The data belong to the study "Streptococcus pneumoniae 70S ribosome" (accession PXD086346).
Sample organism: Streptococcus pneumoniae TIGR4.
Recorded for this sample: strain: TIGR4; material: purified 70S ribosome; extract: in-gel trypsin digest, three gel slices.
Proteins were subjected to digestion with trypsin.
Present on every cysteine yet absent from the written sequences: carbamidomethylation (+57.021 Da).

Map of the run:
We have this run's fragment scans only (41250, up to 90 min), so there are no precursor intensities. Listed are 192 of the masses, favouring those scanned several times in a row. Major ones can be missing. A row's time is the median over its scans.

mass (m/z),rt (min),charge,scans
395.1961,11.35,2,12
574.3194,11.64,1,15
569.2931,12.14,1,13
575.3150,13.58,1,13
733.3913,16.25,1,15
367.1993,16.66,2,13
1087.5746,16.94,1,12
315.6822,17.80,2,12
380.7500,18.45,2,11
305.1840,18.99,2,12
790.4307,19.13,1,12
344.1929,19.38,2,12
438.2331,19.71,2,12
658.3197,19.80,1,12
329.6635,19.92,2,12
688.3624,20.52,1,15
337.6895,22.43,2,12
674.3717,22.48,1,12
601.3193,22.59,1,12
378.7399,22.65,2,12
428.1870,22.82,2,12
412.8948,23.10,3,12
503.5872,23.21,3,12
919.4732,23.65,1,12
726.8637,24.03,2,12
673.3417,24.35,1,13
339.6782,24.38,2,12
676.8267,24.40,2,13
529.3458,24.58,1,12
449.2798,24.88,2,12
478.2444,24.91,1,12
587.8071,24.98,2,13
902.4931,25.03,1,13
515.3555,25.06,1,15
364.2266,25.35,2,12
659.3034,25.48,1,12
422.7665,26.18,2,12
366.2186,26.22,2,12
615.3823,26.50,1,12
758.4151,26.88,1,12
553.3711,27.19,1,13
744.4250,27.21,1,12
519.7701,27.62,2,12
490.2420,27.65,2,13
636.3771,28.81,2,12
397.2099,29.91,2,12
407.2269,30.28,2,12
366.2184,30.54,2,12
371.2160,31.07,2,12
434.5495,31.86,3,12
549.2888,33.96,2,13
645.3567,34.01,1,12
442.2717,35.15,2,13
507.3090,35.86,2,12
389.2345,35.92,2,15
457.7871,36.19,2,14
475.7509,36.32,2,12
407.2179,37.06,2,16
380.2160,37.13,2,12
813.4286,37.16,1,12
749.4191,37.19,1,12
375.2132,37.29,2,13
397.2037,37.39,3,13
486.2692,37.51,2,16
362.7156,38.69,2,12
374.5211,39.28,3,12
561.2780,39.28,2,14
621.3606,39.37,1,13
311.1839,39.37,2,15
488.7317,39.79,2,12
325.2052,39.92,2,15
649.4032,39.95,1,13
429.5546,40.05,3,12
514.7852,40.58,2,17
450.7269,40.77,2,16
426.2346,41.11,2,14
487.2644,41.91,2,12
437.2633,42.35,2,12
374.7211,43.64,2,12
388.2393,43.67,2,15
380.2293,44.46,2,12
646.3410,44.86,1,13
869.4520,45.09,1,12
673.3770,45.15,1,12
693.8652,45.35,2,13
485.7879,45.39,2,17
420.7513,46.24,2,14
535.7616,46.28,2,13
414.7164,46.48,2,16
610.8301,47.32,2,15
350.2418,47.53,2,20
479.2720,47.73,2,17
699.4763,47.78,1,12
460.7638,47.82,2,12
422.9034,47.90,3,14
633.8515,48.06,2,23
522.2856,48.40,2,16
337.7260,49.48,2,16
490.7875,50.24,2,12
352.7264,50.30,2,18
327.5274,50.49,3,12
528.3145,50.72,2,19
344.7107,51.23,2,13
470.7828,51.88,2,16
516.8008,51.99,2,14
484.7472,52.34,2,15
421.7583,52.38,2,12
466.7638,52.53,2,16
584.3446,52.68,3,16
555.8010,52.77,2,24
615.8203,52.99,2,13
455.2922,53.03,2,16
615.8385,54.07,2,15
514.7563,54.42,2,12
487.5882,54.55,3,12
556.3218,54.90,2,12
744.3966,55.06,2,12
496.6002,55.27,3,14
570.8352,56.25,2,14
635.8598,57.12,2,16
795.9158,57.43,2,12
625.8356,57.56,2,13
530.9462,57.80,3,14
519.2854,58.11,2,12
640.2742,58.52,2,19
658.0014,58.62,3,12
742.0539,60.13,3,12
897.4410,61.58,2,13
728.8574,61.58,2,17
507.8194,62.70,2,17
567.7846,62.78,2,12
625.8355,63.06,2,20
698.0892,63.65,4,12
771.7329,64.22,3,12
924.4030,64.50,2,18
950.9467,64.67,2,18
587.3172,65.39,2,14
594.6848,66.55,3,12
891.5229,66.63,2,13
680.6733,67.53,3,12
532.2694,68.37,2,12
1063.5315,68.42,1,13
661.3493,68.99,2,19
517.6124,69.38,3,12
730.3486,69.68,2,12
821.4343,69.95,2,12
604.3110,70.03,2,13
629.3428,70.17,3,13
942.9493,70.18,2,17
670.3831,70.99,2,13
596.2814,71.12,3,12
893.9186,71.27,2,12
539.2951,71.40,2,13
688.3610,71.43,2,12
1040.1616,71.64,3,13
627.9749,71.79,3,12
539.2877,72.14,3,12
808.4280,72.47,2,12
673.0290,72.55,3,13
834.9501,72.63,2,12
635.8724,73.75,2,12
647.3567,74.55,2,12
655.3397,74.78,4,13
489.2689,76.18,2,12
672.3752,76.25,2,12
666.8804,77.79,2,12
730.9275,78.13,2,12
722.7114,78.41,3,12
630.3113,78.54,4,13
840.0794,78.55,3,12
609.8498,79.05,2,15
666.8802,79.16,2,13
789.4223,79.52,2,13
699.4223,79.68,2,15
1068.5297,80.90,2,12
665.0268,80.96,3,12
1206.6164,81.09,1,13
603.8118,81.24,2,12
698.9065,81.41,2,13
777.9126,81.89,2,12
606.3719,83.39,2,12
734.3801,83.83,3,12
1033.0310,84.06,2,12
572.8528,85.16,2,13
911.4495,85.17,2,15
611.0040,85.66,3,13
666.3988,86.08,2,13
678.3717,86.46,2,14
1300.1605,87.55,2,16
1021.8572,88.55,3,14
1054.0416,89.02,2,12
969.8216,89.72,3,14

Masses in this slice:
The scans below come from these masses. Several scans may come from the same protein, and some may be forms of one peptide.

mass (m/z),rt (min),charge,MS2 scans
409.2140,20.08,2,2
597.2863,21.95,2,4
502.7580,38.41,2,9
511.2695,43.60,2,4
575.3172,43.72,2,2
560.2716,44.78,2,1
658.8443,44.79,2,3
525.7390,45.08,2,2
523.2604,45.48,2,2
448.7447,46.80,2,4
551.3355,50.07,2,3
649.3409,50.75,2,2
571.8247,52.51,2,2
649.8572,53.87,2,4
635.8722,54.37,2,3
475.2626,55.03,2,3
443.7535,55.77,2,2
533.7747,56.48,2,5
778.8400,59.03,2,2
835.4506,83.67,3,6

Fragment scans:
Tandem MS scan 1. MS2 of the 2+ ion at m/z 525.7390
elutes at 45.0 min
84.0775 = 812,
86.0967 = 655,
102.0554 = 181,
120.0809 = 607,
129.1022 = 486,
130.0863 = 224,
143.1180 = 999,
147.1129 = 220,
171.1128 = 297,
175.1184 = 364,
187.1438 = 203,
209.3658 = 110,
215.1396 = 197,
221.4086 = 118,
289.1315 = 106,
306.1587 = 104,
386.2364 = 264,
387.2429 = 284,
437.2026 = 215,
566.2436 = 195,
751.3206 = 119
Peak identities:
86.0967: immonium L/I
102.0554: immonium E
143.1180: a2+
171.1128: b2+
175.1184: y1+
289.1315: y2-NH3+
306.1587: y2+
437.2026: y3+
566.2436: y4+
751.3206: y6+
Best candidate: GLENAEMMR - 99%
From: tRNA uridine 5-carboxymethylaminomethyl modification enzyme MnmG (mnmG, Q97T36)

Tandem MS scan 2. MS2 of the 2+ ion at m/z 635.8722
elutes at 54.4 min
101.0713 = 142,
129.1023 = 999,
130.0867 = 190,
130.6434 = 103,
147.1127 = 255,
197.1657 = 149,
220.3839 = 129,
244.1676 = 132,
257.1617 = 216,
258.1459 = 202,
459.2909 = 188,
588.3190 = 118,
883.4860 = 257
Peak identities:
101.0713: immonium Q
129.1023: y1-H2O+
130.0867: y1-NH3+
147.1127: y1+
257.1617: y2-H2O+
258.1459: y2-NH3+
459.2909: y4+
883.4860: b8+
Best candidate: KIQEALEALQK - 90%
From: Riboflavin biosynthesis protein RibBA (ribAB, A0A0H2UN41)

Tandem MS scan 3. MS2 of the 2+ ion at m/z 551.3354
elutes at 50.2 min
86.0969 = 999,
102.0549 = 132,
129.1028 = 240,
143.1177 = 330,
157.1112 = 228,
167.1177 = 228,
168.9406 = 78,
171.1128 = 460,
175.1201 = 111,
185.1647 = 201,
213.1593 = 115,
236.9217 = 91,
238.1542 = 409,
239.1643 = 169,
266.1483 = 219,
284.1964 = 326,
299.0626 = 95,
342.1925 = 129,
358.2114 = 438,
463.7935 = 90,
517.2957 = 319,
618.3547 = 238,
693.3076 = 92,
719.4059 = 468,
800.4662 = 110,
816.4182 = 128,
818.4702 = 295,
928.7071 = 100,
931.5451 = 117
Peak identities:
86.0969: immonium L/I
143.1177: a2+
171.1128: b2+
175.1201: y1+
185.1647: internal-VI-CO
213.1593: internal-VI
284.1964: b3+
618.3547: y6+
719.4059: y7+
800.4662: y8-H2O+
818.4702: y8+
931.5451: y9+
Best candidate: AVIVTTGTALR - 99%
From: tRNA uridine 5-carboxymethylaminomethyl modification enzyme MnmG (mnmG, Q97T36)

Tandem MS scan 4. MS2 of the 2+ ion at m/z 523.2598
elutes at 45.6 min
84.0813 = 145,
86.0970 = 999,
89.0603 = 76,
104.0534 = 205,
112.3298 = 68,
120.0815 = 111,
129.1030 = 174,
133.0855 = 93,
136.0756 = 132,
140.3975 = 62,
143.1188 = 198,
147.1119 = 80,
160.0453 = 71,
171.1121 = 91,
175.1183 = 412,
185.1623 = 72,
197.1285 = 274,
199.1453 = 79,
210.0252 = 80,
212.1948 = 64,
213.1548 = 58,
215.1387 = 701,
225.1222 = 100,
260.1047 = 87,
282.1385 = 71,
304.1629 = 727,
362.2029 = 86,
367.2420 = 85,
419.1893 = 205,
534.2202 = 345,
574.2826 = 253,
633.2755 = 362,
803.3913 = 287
Peak identities:
86.0970: immonium L/I
143.1188: internal-IG-CO
171.1121: internal-IG
175.1183: y1+
215.1387: a2+
225.1222: b2-H2O+
304.1629: y2+
419.1893: y3+
534.2202: y4+
633.2755: y5+
803.3913: y7+
Best candidate: EIGLVDDER - 99%
From: tRNA uridine 5-carboxymethylaminomethyl modification enzyme MnmG (mnmG, Q97T36)

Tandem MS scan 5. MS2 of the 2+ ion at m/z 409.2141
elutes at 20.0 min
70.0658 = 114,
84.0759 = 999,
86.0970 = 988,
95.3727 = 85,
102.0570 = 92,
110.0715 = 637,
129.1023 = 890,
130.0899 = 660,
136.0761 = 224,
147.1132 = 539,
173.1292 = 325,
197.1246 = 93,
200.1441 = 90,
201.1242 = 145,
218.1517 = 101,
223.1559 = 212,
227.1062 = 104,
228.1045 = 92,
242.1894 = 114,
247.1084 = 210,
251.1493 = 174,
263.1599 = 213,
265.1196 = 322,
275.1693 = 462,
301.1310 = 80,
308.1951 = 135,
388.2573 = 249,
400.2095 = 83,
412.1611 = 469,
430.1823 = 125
Peak identities:
86.0970: immonium L/I
110.0715: immonium H
129.1023: y1-H2O+
136.0761: immonium Y
147.1132: y1+
201.1242: y2-NH3+
218.1517: y2+
223.1559: internal-HI-CO
251.1493: internal-HI
263.1599: y5++
265.1196: a2+
275.1693: y3+
301.1310: internal-YH
388.2573: y4+
400.2095: precursor-H2O++
412.1611: b3-H2O+
Best candidate: EYHIGAK - 90%
From: Riboflavin biosynthesis protein RibBA (ribAB, A0A0H2UN41)

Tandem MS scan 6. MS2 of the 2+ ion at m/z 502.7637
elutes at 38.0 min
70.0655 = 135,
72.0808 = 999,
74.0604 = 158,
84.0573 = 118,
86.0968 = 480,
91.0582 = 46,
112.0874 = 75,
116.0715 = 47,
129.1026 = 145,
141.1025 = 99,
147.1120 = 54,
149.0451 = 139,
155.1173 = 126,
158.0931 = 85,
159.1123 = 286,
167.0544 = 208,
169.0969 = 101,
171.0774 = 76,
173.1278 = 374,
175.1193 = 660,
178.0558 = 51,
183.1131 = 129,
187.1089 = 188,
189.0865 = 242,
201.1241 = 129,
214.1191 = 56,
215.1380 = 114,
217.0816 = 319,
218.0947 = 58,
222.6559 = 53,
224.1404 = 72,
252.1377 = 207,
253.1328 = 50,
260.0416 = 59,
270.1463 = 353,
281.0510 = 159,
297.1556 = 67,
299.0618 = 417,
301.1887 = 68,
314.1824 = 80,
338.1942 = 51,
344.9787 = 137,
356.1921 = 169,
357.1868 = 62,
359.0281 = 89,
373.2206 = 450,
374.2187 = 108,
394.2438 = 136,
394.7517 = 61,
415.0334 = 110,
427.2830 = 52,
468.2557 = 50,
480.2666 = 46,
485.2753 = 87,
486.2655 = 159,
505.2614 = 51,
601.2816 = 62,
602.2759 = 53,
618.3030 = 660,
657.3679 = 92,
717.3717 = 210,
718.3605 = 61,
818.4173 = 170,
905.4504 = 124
Peak identities:
70.0655: immonium P
72.0808: immonium V
74.0604: immonium T
112.0874: immonium R-NH3
158.0931: y1-NH3+
159.1123: a2+
169.0969: b2-H2O+
171.0774: internal-ST-H2O
173.1278: internal-TV-CO
175.1193: y1+
183.1131: internal-TV-H2O
187.1089: b2+
189.0865: internal-ST
201.1241: internal-TV
214.1191: internal-VN
270.1463: b3-H2O+
356.1921: y3-NH3+
373.2206: y3+
601.2816: y5-NH3+
618.3030: y5+
717.3717: y6+
818.4173: y7+
905.4504: y8+
Best candidate: VSTVNMPTR - 99%
From: Riboflavin biosynthesis protein RibBA (ribAB, A0A0H2UN41)

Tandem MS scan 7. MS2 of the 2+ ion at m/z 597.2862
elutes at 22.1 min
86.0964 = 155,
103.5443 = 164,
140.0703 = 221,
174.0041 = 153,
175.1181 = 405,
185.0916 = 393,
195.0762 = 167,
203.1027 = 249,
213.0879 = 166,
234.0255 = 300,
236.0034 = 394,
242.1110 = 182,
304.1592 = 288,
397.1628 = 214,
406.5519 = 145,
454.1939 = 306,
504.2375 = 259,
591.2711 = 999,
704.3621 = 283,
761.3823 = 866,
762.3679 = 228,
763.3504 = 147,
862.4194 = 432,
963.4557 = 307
Peak identities:
86.0964: immonium L/I
175.1181: y1+
203.1027: a2+
213.0879: b2-H2O+
304.1592: y2+
504.2375: y4+
591.2711: y5+
704.3621: y6+
761.3823: y7+
862.4194: y8+
963.4557: y9+
Best candidate: ETTTGISAEER - 99%
From: Riboflavin biosynthesis protein RibBA (ribAB, A0A0H2UN41)

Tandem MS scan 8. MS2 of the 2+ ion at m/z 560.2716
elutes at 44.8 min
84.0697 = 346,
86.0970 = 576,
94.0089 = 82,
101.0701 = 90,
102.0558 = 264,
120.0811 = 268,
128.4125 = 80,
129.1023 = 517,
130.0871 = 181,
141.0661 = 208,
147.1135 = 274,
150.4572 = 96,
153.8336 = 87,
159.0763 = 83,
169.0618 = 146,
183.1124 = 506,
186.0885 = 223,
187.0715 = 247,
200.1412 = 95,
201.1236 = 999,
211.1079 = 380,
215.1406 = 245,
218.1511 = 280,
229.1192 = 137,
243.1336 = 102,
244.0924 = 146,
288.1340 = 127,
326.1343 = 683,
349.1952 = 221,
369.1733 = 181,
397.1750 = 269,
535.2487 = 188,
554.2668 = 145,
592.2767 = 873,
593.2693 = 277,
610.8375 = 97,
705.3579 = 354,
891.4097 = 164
Peak identities:
86.0970: immonium L/I
102.0558: a1+
129.1023: y1-H2O+
130.0871: y1-NH3+
147.1135: y1+
159.0763: internal-DA-CO
187.0715: internal-DA
200.1412: y2-H2O+
201.1236: a2+
211.1079: b2-H2O+
218.1511: y2+
229.1192: b2+
244.0924: internal-GGE
288.1340: y6-NH3++
326.1343: b3-H2O+
349.1952: y3+
397.1750: b4-H2O+
535.2487: y5+
592.2767: y6+
705.3579: y7+
891.4097: y9+
Best candidate: EVDALGGEMAK - 99%
From: tRNA uridine 5-carboxymethylaminomethyl modification enzyme MnmG (mnmG, Q97T36)

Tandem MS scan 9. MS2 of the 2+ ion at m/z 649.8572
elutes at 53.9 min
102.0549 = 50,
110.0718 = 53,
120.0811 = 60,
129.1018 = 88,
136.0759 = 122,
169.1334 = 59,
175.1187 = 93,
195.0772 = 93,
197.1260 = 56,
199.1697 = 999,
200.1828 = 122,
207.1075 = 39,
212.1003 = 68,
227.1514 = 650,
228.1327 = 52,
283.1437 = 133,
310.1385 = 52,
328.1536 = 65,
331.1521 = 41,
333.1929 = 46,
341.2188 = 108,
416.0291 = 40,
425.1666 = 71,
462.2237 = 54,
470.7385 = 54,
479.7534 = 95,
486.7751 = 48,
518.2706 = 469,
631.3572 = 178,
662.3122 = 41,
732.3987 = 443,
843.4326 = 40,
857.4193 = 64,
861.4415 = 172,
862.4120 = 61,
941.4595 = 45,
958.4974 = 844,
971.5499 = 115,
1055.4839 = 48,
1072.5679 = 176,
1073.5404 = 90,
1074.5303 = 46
Peak identities:
102.0549: immonium E
175.1187: y1+
228.1327: internal-IN
310.1385: internal-PET-H2O
328.1536: internal-PET
333.1929: y3+
341.2188: b3+
470.7385: y9-H2O++
479.7534: y9++
518.2706: y5+
631.3572: y6+
732.3987: y7+
843.4326: y8-H2O+
861.4415: y8+
941.4595: y9-NH3+
958.4974: y9+
Best candidate: LINPETIGQASR - 99%
From: tRNA uridine 5-carboxymethylaminomethyl modification enzyme MnmG (mnmG, Q97T36)

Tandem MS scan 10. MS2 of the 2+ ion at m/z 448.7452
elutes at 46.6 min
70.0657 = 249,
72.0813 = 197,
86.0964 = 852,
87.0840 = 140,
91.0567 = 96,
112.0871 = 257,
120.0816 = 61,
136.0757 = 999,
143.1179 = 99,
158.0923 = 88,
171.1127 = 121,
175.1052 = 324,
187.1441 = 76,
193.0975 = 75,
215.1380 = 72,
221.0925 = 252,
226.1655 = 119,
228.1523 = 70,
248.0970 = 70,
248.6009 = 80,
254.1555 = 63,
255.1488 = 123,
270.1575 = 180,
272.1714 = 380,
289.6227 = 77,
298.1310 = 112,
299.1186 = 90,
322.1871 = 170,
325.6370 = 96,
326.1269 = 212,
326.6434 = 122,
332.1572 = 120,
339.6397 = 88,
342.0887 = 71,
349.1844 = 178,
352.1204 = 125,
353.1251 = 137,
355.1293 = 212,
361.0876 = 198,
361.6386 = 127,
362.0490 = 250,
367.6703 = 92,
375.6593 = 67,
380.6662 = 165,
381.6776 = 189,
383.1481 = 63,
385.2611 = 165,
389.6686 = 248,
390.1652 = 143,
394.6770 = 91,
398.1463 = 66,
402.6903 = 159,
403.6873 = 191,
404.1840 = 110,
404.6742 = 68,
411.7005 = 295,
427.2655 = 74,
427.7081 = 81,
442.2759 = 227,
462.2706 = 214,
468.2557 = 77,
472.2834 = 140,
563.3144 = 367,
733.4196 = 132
Peak identities:
86.0964: immonium L/I
112.0871: immonium R-NH3
136.0757: immonium Y
158.0923: y1-NH3+
193.0975: a2+
221.0925: b2+
332.1572: y3-NH3+
349.1844: y3+
462.2706: y4+
563.3144: y5+
733.4196: y7+
Best candidate: YGITISSR - 99%
From: Riboflavin biosynthesis protein RibBA (ribAB, A0A0H2UN41)

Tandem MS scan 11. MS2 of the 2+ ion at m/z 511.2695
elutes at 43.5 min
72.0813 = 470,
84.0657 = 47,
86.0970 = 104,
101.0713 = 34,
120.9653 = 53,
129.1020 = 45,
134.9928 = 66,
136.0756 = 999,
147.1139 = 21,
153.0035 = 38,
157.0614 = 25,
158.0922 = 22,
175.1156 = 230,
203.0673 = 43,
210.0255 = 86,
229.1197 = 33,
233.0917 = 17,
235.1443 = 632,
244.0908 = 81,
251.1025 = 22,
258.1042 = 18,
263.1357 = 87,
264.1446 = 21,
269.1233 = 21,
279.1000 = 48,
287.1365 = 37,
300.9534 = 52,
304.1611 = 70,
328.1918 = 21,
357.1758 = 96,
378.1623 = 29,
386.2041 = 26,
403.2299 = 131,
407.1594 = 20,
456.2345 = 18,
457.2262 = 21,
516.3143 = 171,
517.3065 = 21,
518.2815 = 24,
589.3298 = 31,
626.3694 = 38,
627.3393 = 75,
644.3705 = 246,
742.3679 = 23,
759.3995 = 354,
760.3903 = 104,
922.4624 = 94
Peak identities:
72.0813: immonium V
86.0970: immonium L/I
101.0713: immonium Q
136.0756: immonium Y
158.0922: y1-NH3+
175.1156: y1+
229.1197: internal-VE
235.1443: a2+
244.0908: internal-DQ
263.1357: b2+
287.1365: y2-NH3+
304.1611: y2+
357.1758: internal-DQL
378.1623: b3+
386.2041: y3-NH3+
403.2299: y3+
516.3143: y4+
626.3694: y5-H2O+
627.3393: y5-NH3+
644.3705: y5+
742.3679: y6-NH3+
759.3995: y6+
922.4624: y7+
Best candidate: VYDQLVER - 99%
From: Riboflavin biosynthesis protein RibBA (ribAB, A0A0H2UN41)

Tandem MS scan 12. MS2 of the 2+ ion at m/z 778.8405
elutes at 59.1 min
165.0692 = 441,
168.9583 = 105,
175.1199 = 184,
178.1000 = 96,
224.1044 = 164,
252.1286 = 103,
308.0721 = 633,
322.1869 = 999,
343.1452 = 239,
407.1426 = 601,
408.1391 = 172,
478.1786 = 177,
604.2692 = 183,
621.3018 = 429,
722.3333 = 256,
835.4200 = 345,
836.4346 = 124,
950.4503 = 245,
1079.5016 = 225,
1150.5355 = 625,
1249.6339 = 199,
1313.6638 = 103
Peak identities:
175.1199: y1+
308.0721: b2+
322.1869: y2+
343.1452: b3-CH4SO+
407.1426: b3+
478.1786: b4+
604.2692: y5-NH3+
621.3018: y5+
722.3333: y6+
835.4200: y7+
950.4503: y8+
1079.5016: y9+
1150.5355: y10+
Best candidate: M[Oxidation]CVAEDITPSDFR - 99%
From: Riboflavin biosynthesis protein RibBA (ribAB, A0A0H2UN41)

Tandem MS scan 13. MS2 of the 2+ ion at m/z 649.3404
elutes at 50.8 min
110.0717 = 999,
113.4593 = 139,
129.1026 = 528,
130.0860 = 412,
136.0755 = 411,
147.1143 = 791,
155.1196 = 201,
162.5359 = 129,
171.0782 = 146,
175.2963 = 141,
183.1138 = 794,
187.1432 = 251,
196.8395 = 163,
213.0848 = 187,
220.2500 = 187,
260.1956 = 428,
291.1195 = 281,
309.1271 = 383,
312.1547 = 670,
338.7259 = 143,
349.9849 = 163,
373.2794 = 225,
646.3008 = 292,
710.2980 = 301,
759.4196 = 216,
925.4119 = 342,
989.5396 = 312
Peak identities:
110.0717: immonium H
129.1026: y1-H2O+
130.0860: y1-NH3+
147.1143: y1+
260.1956: y2+
291.1195: b3-H2O+
309.1271: b3+
373.2794: y3+
925.4119: b9+
989.5396: y9+
Best candidate: NGHTEATVDLLK - 90%
From: Riboflavin biosynthesis protein RibBA (ribAB, A0A0H2UN41)

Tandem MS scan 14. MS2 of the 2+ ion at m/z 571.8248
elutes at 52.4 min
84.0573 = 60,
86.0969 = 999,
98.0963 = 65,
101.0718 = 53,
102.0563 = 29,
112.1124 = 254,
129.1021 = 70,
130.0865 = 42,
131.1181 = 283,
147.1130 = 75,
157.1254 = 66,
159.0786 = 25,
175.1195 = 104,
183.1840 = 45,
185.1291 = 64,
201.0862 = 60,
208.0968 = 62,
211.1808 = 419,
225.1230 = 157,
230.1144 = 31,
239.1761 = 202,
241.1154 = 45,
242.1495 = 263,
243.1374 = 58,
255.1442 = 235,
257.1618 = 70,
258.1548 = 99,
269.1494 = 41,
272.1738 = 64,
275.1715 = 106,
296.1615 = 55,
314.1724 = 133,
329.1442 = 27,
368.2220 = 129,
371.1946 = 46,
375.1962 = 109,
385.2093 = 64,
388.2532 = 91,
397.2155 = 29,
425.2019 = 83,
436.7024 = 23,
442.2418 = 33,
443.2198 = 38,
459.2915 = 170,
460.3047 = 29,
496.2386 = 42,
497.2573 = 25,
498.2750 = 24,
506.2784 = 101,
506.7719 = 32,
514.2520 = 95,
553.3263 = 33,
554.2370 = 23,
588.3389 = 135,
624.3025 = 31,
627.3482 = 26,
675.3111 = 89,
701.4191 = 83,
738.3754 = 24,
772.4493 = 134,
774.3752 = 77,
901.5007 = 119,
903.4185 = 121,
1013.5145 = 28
Peak identities:
86.0969: immonium L/I
101.0718: immonium Q
102.0563: immonium E
129.1021: y1-H2O+
130.0865: y1-NH3+
147.1130: y1+
185.1291: internal-AL
201.0862: internal-EA
225.1230: b2-NH3+
242.1495: b2+
257.1618: y2-H2O+
275.1715: y2+
296.1615: internal-EAL-H2O
314.1724: internal-EAL
329.1442: internal-QEA
371.1946: b3+
385.2093: internal-ALEA
388.2532: y3+
425.2019: b4-NH3+
442.2418: y8-H2O++
459.2915: y4+
506.2784: y9-H2O++
506.7719: y9-NH3++
588.3389: y5+
701.4191: y6+
738.3754: b7-NH3+
772.4493: y7+
901.5007: y8+
Best candidate: IQEALEALQK - 99%
From: Riboflavin biosynthesis protein RibBA (ribAB, A0A0H2UN41)

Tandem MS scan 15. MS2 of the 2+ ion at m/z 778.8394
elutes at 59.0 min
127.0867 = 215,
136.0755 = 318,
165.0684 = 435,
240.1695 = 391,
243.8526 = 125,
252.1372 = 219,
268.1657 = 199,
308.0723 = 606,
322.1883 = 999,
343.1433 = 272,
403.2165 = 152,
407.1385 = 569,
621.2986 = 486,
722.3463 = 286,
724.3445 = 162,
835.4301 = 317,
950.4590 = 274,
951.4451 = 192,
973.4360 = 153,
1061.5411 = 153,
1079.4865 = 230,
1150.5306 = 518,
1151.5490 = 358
Same precursor as scan 12 and at about the same time. Recurring here: scan 12's b3+, y2+, y5+, y6+, y7+, y8+, y9+ and y10+.
Peak identities:
308.0723: b2+
322.1883: y2+
343.1433: b3-CH4SO+
407.1385: b3+
621.2986: y5+
722.3463: y6+
835.4301: y7+
950.4590: y8+
1079.4865: y9+
1150.5306: y10+
Best candidate: M[Oxidation]CVAEDITPSDFR - 99%
From: Riboflavin biosynthesis protein RibBA (ribAB, A0A0H2UN41)

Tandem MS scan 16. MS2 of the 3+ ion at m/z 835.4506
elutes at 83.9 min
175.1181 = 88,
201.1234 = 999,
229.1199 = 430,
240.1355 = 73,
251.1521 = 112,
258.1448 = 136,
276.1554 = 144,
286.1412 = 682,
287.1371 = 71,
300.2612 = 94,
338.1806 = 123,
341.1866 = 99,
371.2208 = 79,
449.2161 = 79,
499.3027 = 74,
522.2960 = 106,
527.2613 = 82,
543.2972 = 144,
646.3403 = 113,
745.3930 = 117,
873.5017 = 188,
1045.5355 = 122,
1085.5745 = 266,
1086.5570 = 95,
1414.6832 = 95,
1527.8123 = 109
Peak identities:
201.1234: a2+
229.1199: b2+
251.1521: internal-LH
258.1448: a3+
276.1554: y2+
286.1412: b3+
338.1806: internal-SLH
543.2972: y9++
646.3403: y5+
873.5017: y7+
1085.5745: y9+
1527.8123: y13+
Best candidate: DLGLQSLHLLTNNPDKVEQLEK - 90%
From: Riboflavin biosynthesis protein RibBA (ribAB, A0A0H2UN41)

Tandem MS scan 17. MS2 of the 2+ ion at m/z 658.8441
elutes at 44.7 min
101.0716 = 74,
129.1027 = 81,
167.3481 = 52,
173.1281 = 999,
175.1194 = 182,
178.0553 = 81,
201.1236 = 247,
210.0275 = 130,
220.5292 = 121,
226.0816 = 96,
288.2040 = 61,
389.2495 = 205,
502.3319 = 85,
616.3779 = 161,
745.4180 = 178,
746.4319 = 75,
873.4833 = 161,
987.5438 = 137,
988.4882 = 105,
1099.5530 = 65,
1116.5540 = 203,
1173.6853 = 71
Peak identities:
101.0716: immonium Q
173.1281: a2+
175.1194: y1+
201.1236: b2+
288.2040: y2+
389.2495: y3+
502.3319: y4+
616.3779: y5+
745.4180: y6+
873.4833: y7+
1099.5530: y9-NH3+
1116.5540: y9+
Best candidate: TVENQENLTLR - 99%
From: tRNA uridine 5-carboxymethylaminomethyl modification enzyme MnmG (mnmG, Q97T36)

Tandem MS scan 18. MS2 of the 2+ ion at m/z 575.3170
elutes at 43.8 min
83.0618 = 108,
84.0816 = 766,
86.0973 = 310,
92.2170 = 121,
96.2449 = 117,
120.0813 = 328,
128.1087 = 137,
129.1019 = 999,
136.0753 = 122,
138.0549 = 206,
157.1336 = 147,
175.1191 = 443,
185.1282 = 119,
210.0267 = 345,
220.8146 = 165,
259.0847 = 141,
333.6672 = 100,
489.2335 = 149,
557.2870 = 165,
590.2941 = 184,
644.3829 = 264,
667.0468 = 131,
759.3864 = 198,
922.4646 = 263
Relative to scan 11, the neutral mass is about 128.10 Da heavier. The peaks in common include that scan's y1+, y5+, y6+ and y7+.
Peak identities:
84.0816: immonium K-NH3
86.0973: immonium L/I
136.0753: immonium Y
175.1191: y1+
489.2335: b4-NH3+
644.3829: y5+
759.3864: y6+
922.4646: y7+
Best candidate: KVYDQLVER - 99%
From: Riboflavin biosynthesis protein RibBA (ribAB, A0A0H2UN41)

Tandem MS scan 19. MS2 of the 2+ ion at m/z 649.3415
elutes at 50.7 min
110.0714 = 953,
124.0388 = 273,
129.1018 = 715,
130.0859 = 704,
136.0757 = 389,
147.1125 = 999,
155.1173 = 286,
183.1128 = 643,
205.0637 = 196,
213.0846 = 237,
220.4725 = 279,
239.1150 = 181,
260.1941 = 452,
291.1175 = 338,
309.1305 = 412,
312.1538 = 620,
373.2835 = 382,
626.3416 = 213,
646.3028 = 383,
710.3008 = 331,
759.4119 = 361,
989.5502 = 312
Same precursor as scan 13 and at about the same time. Recurring here: scan 13's b3+, y1+, y2+, y3+ and y9+.
Peak identities:
110.0714: immonium H
129.1018: y1-H2O+
130.0859: y1-NH3+
147.1125: y1+
239.1150: internal-HT
260.1941: y2+
291.1175: b3-H2O+
309.1305: b3+
373.2835: y3+
989.5502: y9+
Best candidate: NGHTEATVDLLK - 90%
From: Riboflavin biosynthesis protein RibBA (ribAB, A0A0H2UN41)

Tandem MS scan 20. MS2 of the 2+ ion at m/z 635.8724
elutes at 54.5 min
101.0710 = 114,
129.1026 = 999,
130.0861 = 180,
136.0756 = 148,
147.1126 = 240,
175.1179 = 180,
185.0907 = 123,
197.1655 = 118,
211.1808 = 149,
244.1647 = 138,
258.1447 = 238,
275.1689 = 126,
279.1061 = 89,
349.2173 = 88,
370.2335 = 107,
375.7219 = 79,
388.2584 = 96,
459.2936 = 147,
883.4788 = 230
The same precursor as scan 2 and at about the same time. Shared peaks include that scan's b8+, y1+ and y4+.
Peak identities:
101.0710: immonium Q
129.1026: y1-H2O+
130.0861: y1-NH3+
147.1126: y1+
258.1447: y2-NH3+
275.1689: y2+
388.2584: y3+
459.2936: y4+
883.4788: b8+
Best candidate: KIQEALEALQK - 90%
From: Riboflavin biosynthesis protein RibBA (ribAB, A0A0H2UN41)

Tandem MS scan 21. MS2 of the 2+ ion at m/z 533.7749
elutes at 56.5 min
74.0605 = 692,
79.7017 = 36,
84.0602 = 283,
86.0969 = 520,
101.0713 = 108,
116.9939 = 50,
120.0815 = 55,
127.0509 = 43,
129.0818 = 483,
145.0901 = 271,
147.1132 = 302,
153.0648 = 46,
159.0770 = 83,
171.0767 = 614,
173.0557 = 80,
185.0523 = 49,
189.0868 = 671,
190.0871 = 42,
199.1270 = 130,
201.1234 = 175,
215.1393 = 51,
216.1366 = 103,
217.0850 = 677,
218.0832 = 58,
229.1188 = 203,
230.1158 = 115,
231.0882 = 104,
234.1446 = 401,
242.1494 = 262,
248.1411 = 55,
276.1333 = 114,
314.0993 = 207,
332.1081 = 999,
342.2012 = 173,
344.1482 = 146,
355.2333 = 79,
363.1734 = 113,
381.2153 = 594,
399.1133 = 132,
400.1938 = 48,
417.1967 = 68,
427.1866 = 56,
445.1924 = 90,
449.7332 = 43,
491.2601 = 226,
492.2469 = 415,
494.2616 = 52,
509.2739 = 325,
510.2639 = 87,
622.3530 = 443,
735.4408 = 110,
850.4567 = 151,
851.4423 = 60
Peak identities:
74.0605: a1+
86.0969: immonium L/I
101.0713: immonium Q
120.0815: immonium F
147.1132: y1+
189.0868: a2+
201.1234: internal-DL-CO
216.1366: y2-H2O+
217.0850: b2+
229.1188: internal-DL
234.1446: y2+
242.1494: internal-IQ
248.1411: internal-QF-CO
276.1333: internal-QF
314.0993: b3-H2O+
332.1081: b3+
342.2012: internal-DLI
344.1482: internal-DDL
355.2333: internal-LIQ
381.2153: y3+
417.1967: a4+
427.1866: b4-H2O+
445.1924: b4+
491.2601: y4-H2O+
492.2469: y4-NH3+
509.2739: y4+
622.3530: y5+
735.4408: y6+
850.4567: y7+
Best candidate: TDDLIQFSK - 99%
From: Riboflavin biosynthesis protein RibBA (ribAB, A0A0H2UN41)

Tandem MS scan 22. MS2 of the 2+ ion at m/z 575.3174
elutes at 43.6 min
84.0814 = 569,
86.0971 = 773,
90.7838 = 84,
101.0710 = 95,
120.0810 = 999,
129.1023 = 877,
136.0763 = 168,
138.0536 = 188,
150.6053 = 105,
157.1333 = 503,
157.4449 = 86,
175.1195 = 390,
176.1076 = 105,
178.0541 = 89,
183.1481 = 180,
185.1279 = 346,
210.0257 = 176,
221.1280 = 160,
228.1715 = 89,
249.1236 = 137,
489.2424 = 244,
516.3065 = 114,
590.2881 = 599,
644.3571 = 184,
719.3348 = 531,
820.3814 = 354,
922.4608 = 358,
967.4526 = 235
Against scan 11, the neutral mass is about 128.10 Da heavier. The peaks in common include that scan's y1+, y4+ and y7+.
Peak identities:
84.0814: immonium K-NH3
86.0971: immonium L/I
101.0710: immonium Q
136.0763: immonium Y
175.1195: y1+
228.1715: b2+
489.2424: b4-NH3+
516.3065: y4+
922.4608: y7+
Best candidate: KVYDQLVER - 90%
From: Riboflavin biosynthesis protein RibBA (ribAB, A0A0H2UN41)
Probably mixed in: LAFTETGQER (2+, m/z 576.29): b2+ 185.1279, y5+ 590.2881, y6+ 719.3348, y7+ 820.3814, y8+ 967.4526

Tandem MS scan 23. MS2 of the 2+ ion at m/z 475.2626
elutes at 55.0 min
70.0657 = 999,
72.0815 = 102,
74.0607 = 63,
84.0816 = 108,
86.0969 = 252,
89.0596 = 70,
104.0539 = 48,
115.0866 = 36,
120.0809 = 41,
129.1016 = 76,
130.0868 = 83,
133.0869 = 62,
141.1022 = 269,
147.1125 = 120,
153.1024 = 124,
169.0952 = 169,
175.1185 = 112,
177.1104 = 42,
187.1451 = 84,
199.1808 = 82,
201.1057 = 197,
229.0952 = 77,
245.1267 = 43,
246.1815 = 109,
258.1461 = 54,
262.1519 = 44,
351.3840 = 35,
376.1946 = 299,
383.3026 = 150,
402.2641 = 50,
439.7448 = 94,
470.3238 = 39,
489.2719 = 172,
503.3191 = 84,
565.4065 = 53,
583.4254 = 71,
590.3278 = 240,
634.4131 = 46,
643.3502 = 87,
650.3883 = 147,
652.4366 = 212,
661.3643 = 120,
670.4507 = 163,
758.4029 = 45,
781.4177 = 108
Peak identities:
70.0657: immonium P
72.0815: immonium V
74.0607: immonium T
84.0816: immonium K-NH3
104.0539: immonium M
120.0809: immonium F
129.1016: y1-H2O+
130.0868: y1-NH3+
141.1022: a2+
147.1125: y1+
169.0952: b2+
246.1815: y2+
258.1461: internal-TGV
402.2641: y4+
439.7448: y8++
503.3191: y5+
650.3883: y6+
781.4177: y7+
Best candidate: APMFTGVVK - 99%
From: tRNA uridine 5-carboxymethylaminomethyl modification enzyme MnmG (mnmG, Q97T36)

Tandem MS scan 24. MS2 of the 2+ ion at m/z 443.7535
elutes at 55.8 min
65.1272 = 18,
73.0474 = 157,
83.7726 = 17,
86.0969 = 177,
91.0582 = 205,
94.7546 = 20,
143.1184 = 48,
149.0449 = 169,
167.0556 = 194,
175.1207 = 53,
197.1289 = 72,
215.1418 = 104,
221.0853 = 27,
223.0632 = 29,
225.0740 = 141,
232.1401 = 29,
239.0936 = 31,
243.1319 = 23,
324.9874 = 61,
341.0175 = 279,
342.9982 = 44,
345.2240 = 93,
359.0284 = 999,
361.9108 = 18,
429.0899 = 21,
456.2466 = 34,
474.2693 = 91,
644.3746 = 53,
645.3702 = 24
Peak identities:
86.0969: immonium L/I
175.1207: y1+
215.1418: a2+
232.1401: y2+
243.1319: b2+
345.2240: y3+
474.2693: y4+
644.3746: y6+
Best candidate: ELGLEIGR - 99%
From: tRNA uridine 5-carboxymethylaminomethyl modification enzyme MnmG (mnmG, Q97T36)

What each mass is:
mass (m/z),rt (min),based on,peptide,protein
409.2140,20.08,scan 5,EYHIGAK,ribAB
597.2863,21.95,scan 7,ETTTGISAEER,ribAB
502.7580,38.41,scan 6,VSTVNMPTR,ribAB
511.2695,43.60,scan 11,VYDQLVER,ribAB
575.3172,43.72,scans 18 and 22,KVYDQLVER,ribAB
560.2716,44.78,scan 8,EVDALGGEMAK,mnmG
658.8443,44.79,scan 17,TVENQENLTLR,mnmG
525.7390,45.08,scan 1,GLENAEMMR,mnmG
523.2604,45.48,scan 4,EIGLVDDER,mnmG
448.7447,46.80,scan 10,YGITISSR,ribAB
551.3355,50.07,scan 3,AVIVTTGTALR,mnmG
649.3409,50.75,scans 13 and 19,NGHTEATVDLLK,ribAB
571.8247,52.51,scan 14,IQEALEALQK,ribAB
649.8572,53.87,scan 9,LINPETIGQASR,mnmG
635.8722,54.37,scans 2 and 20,KIQEALEALQK,ribAB
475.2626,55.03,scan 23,APMFTGVVK,mnmG
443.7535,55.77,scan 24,ELGLEIGR,mnmG
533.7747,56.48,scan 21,TDDLIQFSK,ribAB
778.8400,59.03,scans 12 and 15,M[Oxidation]CVAEDITPSDFR,ribAB
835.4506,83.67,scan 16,DLGLQSLHLLTNNPDKVEQLEK,ribAB

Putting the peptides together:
- Scans 1, 3, 4, 8, 9, 17, 23 and 24: 8 peptides of tRNA uridine 5-carboxymethylaminomethyl modification enzyme MnmG (mnmG, Q97T36). These scans cover residues 64-74, 113-123, 152-162, 191-198, 265-273, 333-341, 457-465 and 595-606 of its 637 residues.
- Scans 2, 5, 6, 7, 10, 11, 12, 13, 14, 15, 16, 18, 19, 20, 21 and 22: 12 peptides of Riboflavin biosynthesis protein RibBA (ribAB, A0A0H2UN41). These scans cover residues 5-15, 93-103, 109-121, 140-151, 174-182, 199-216, 331-337 and 341-370 of its 401 residues.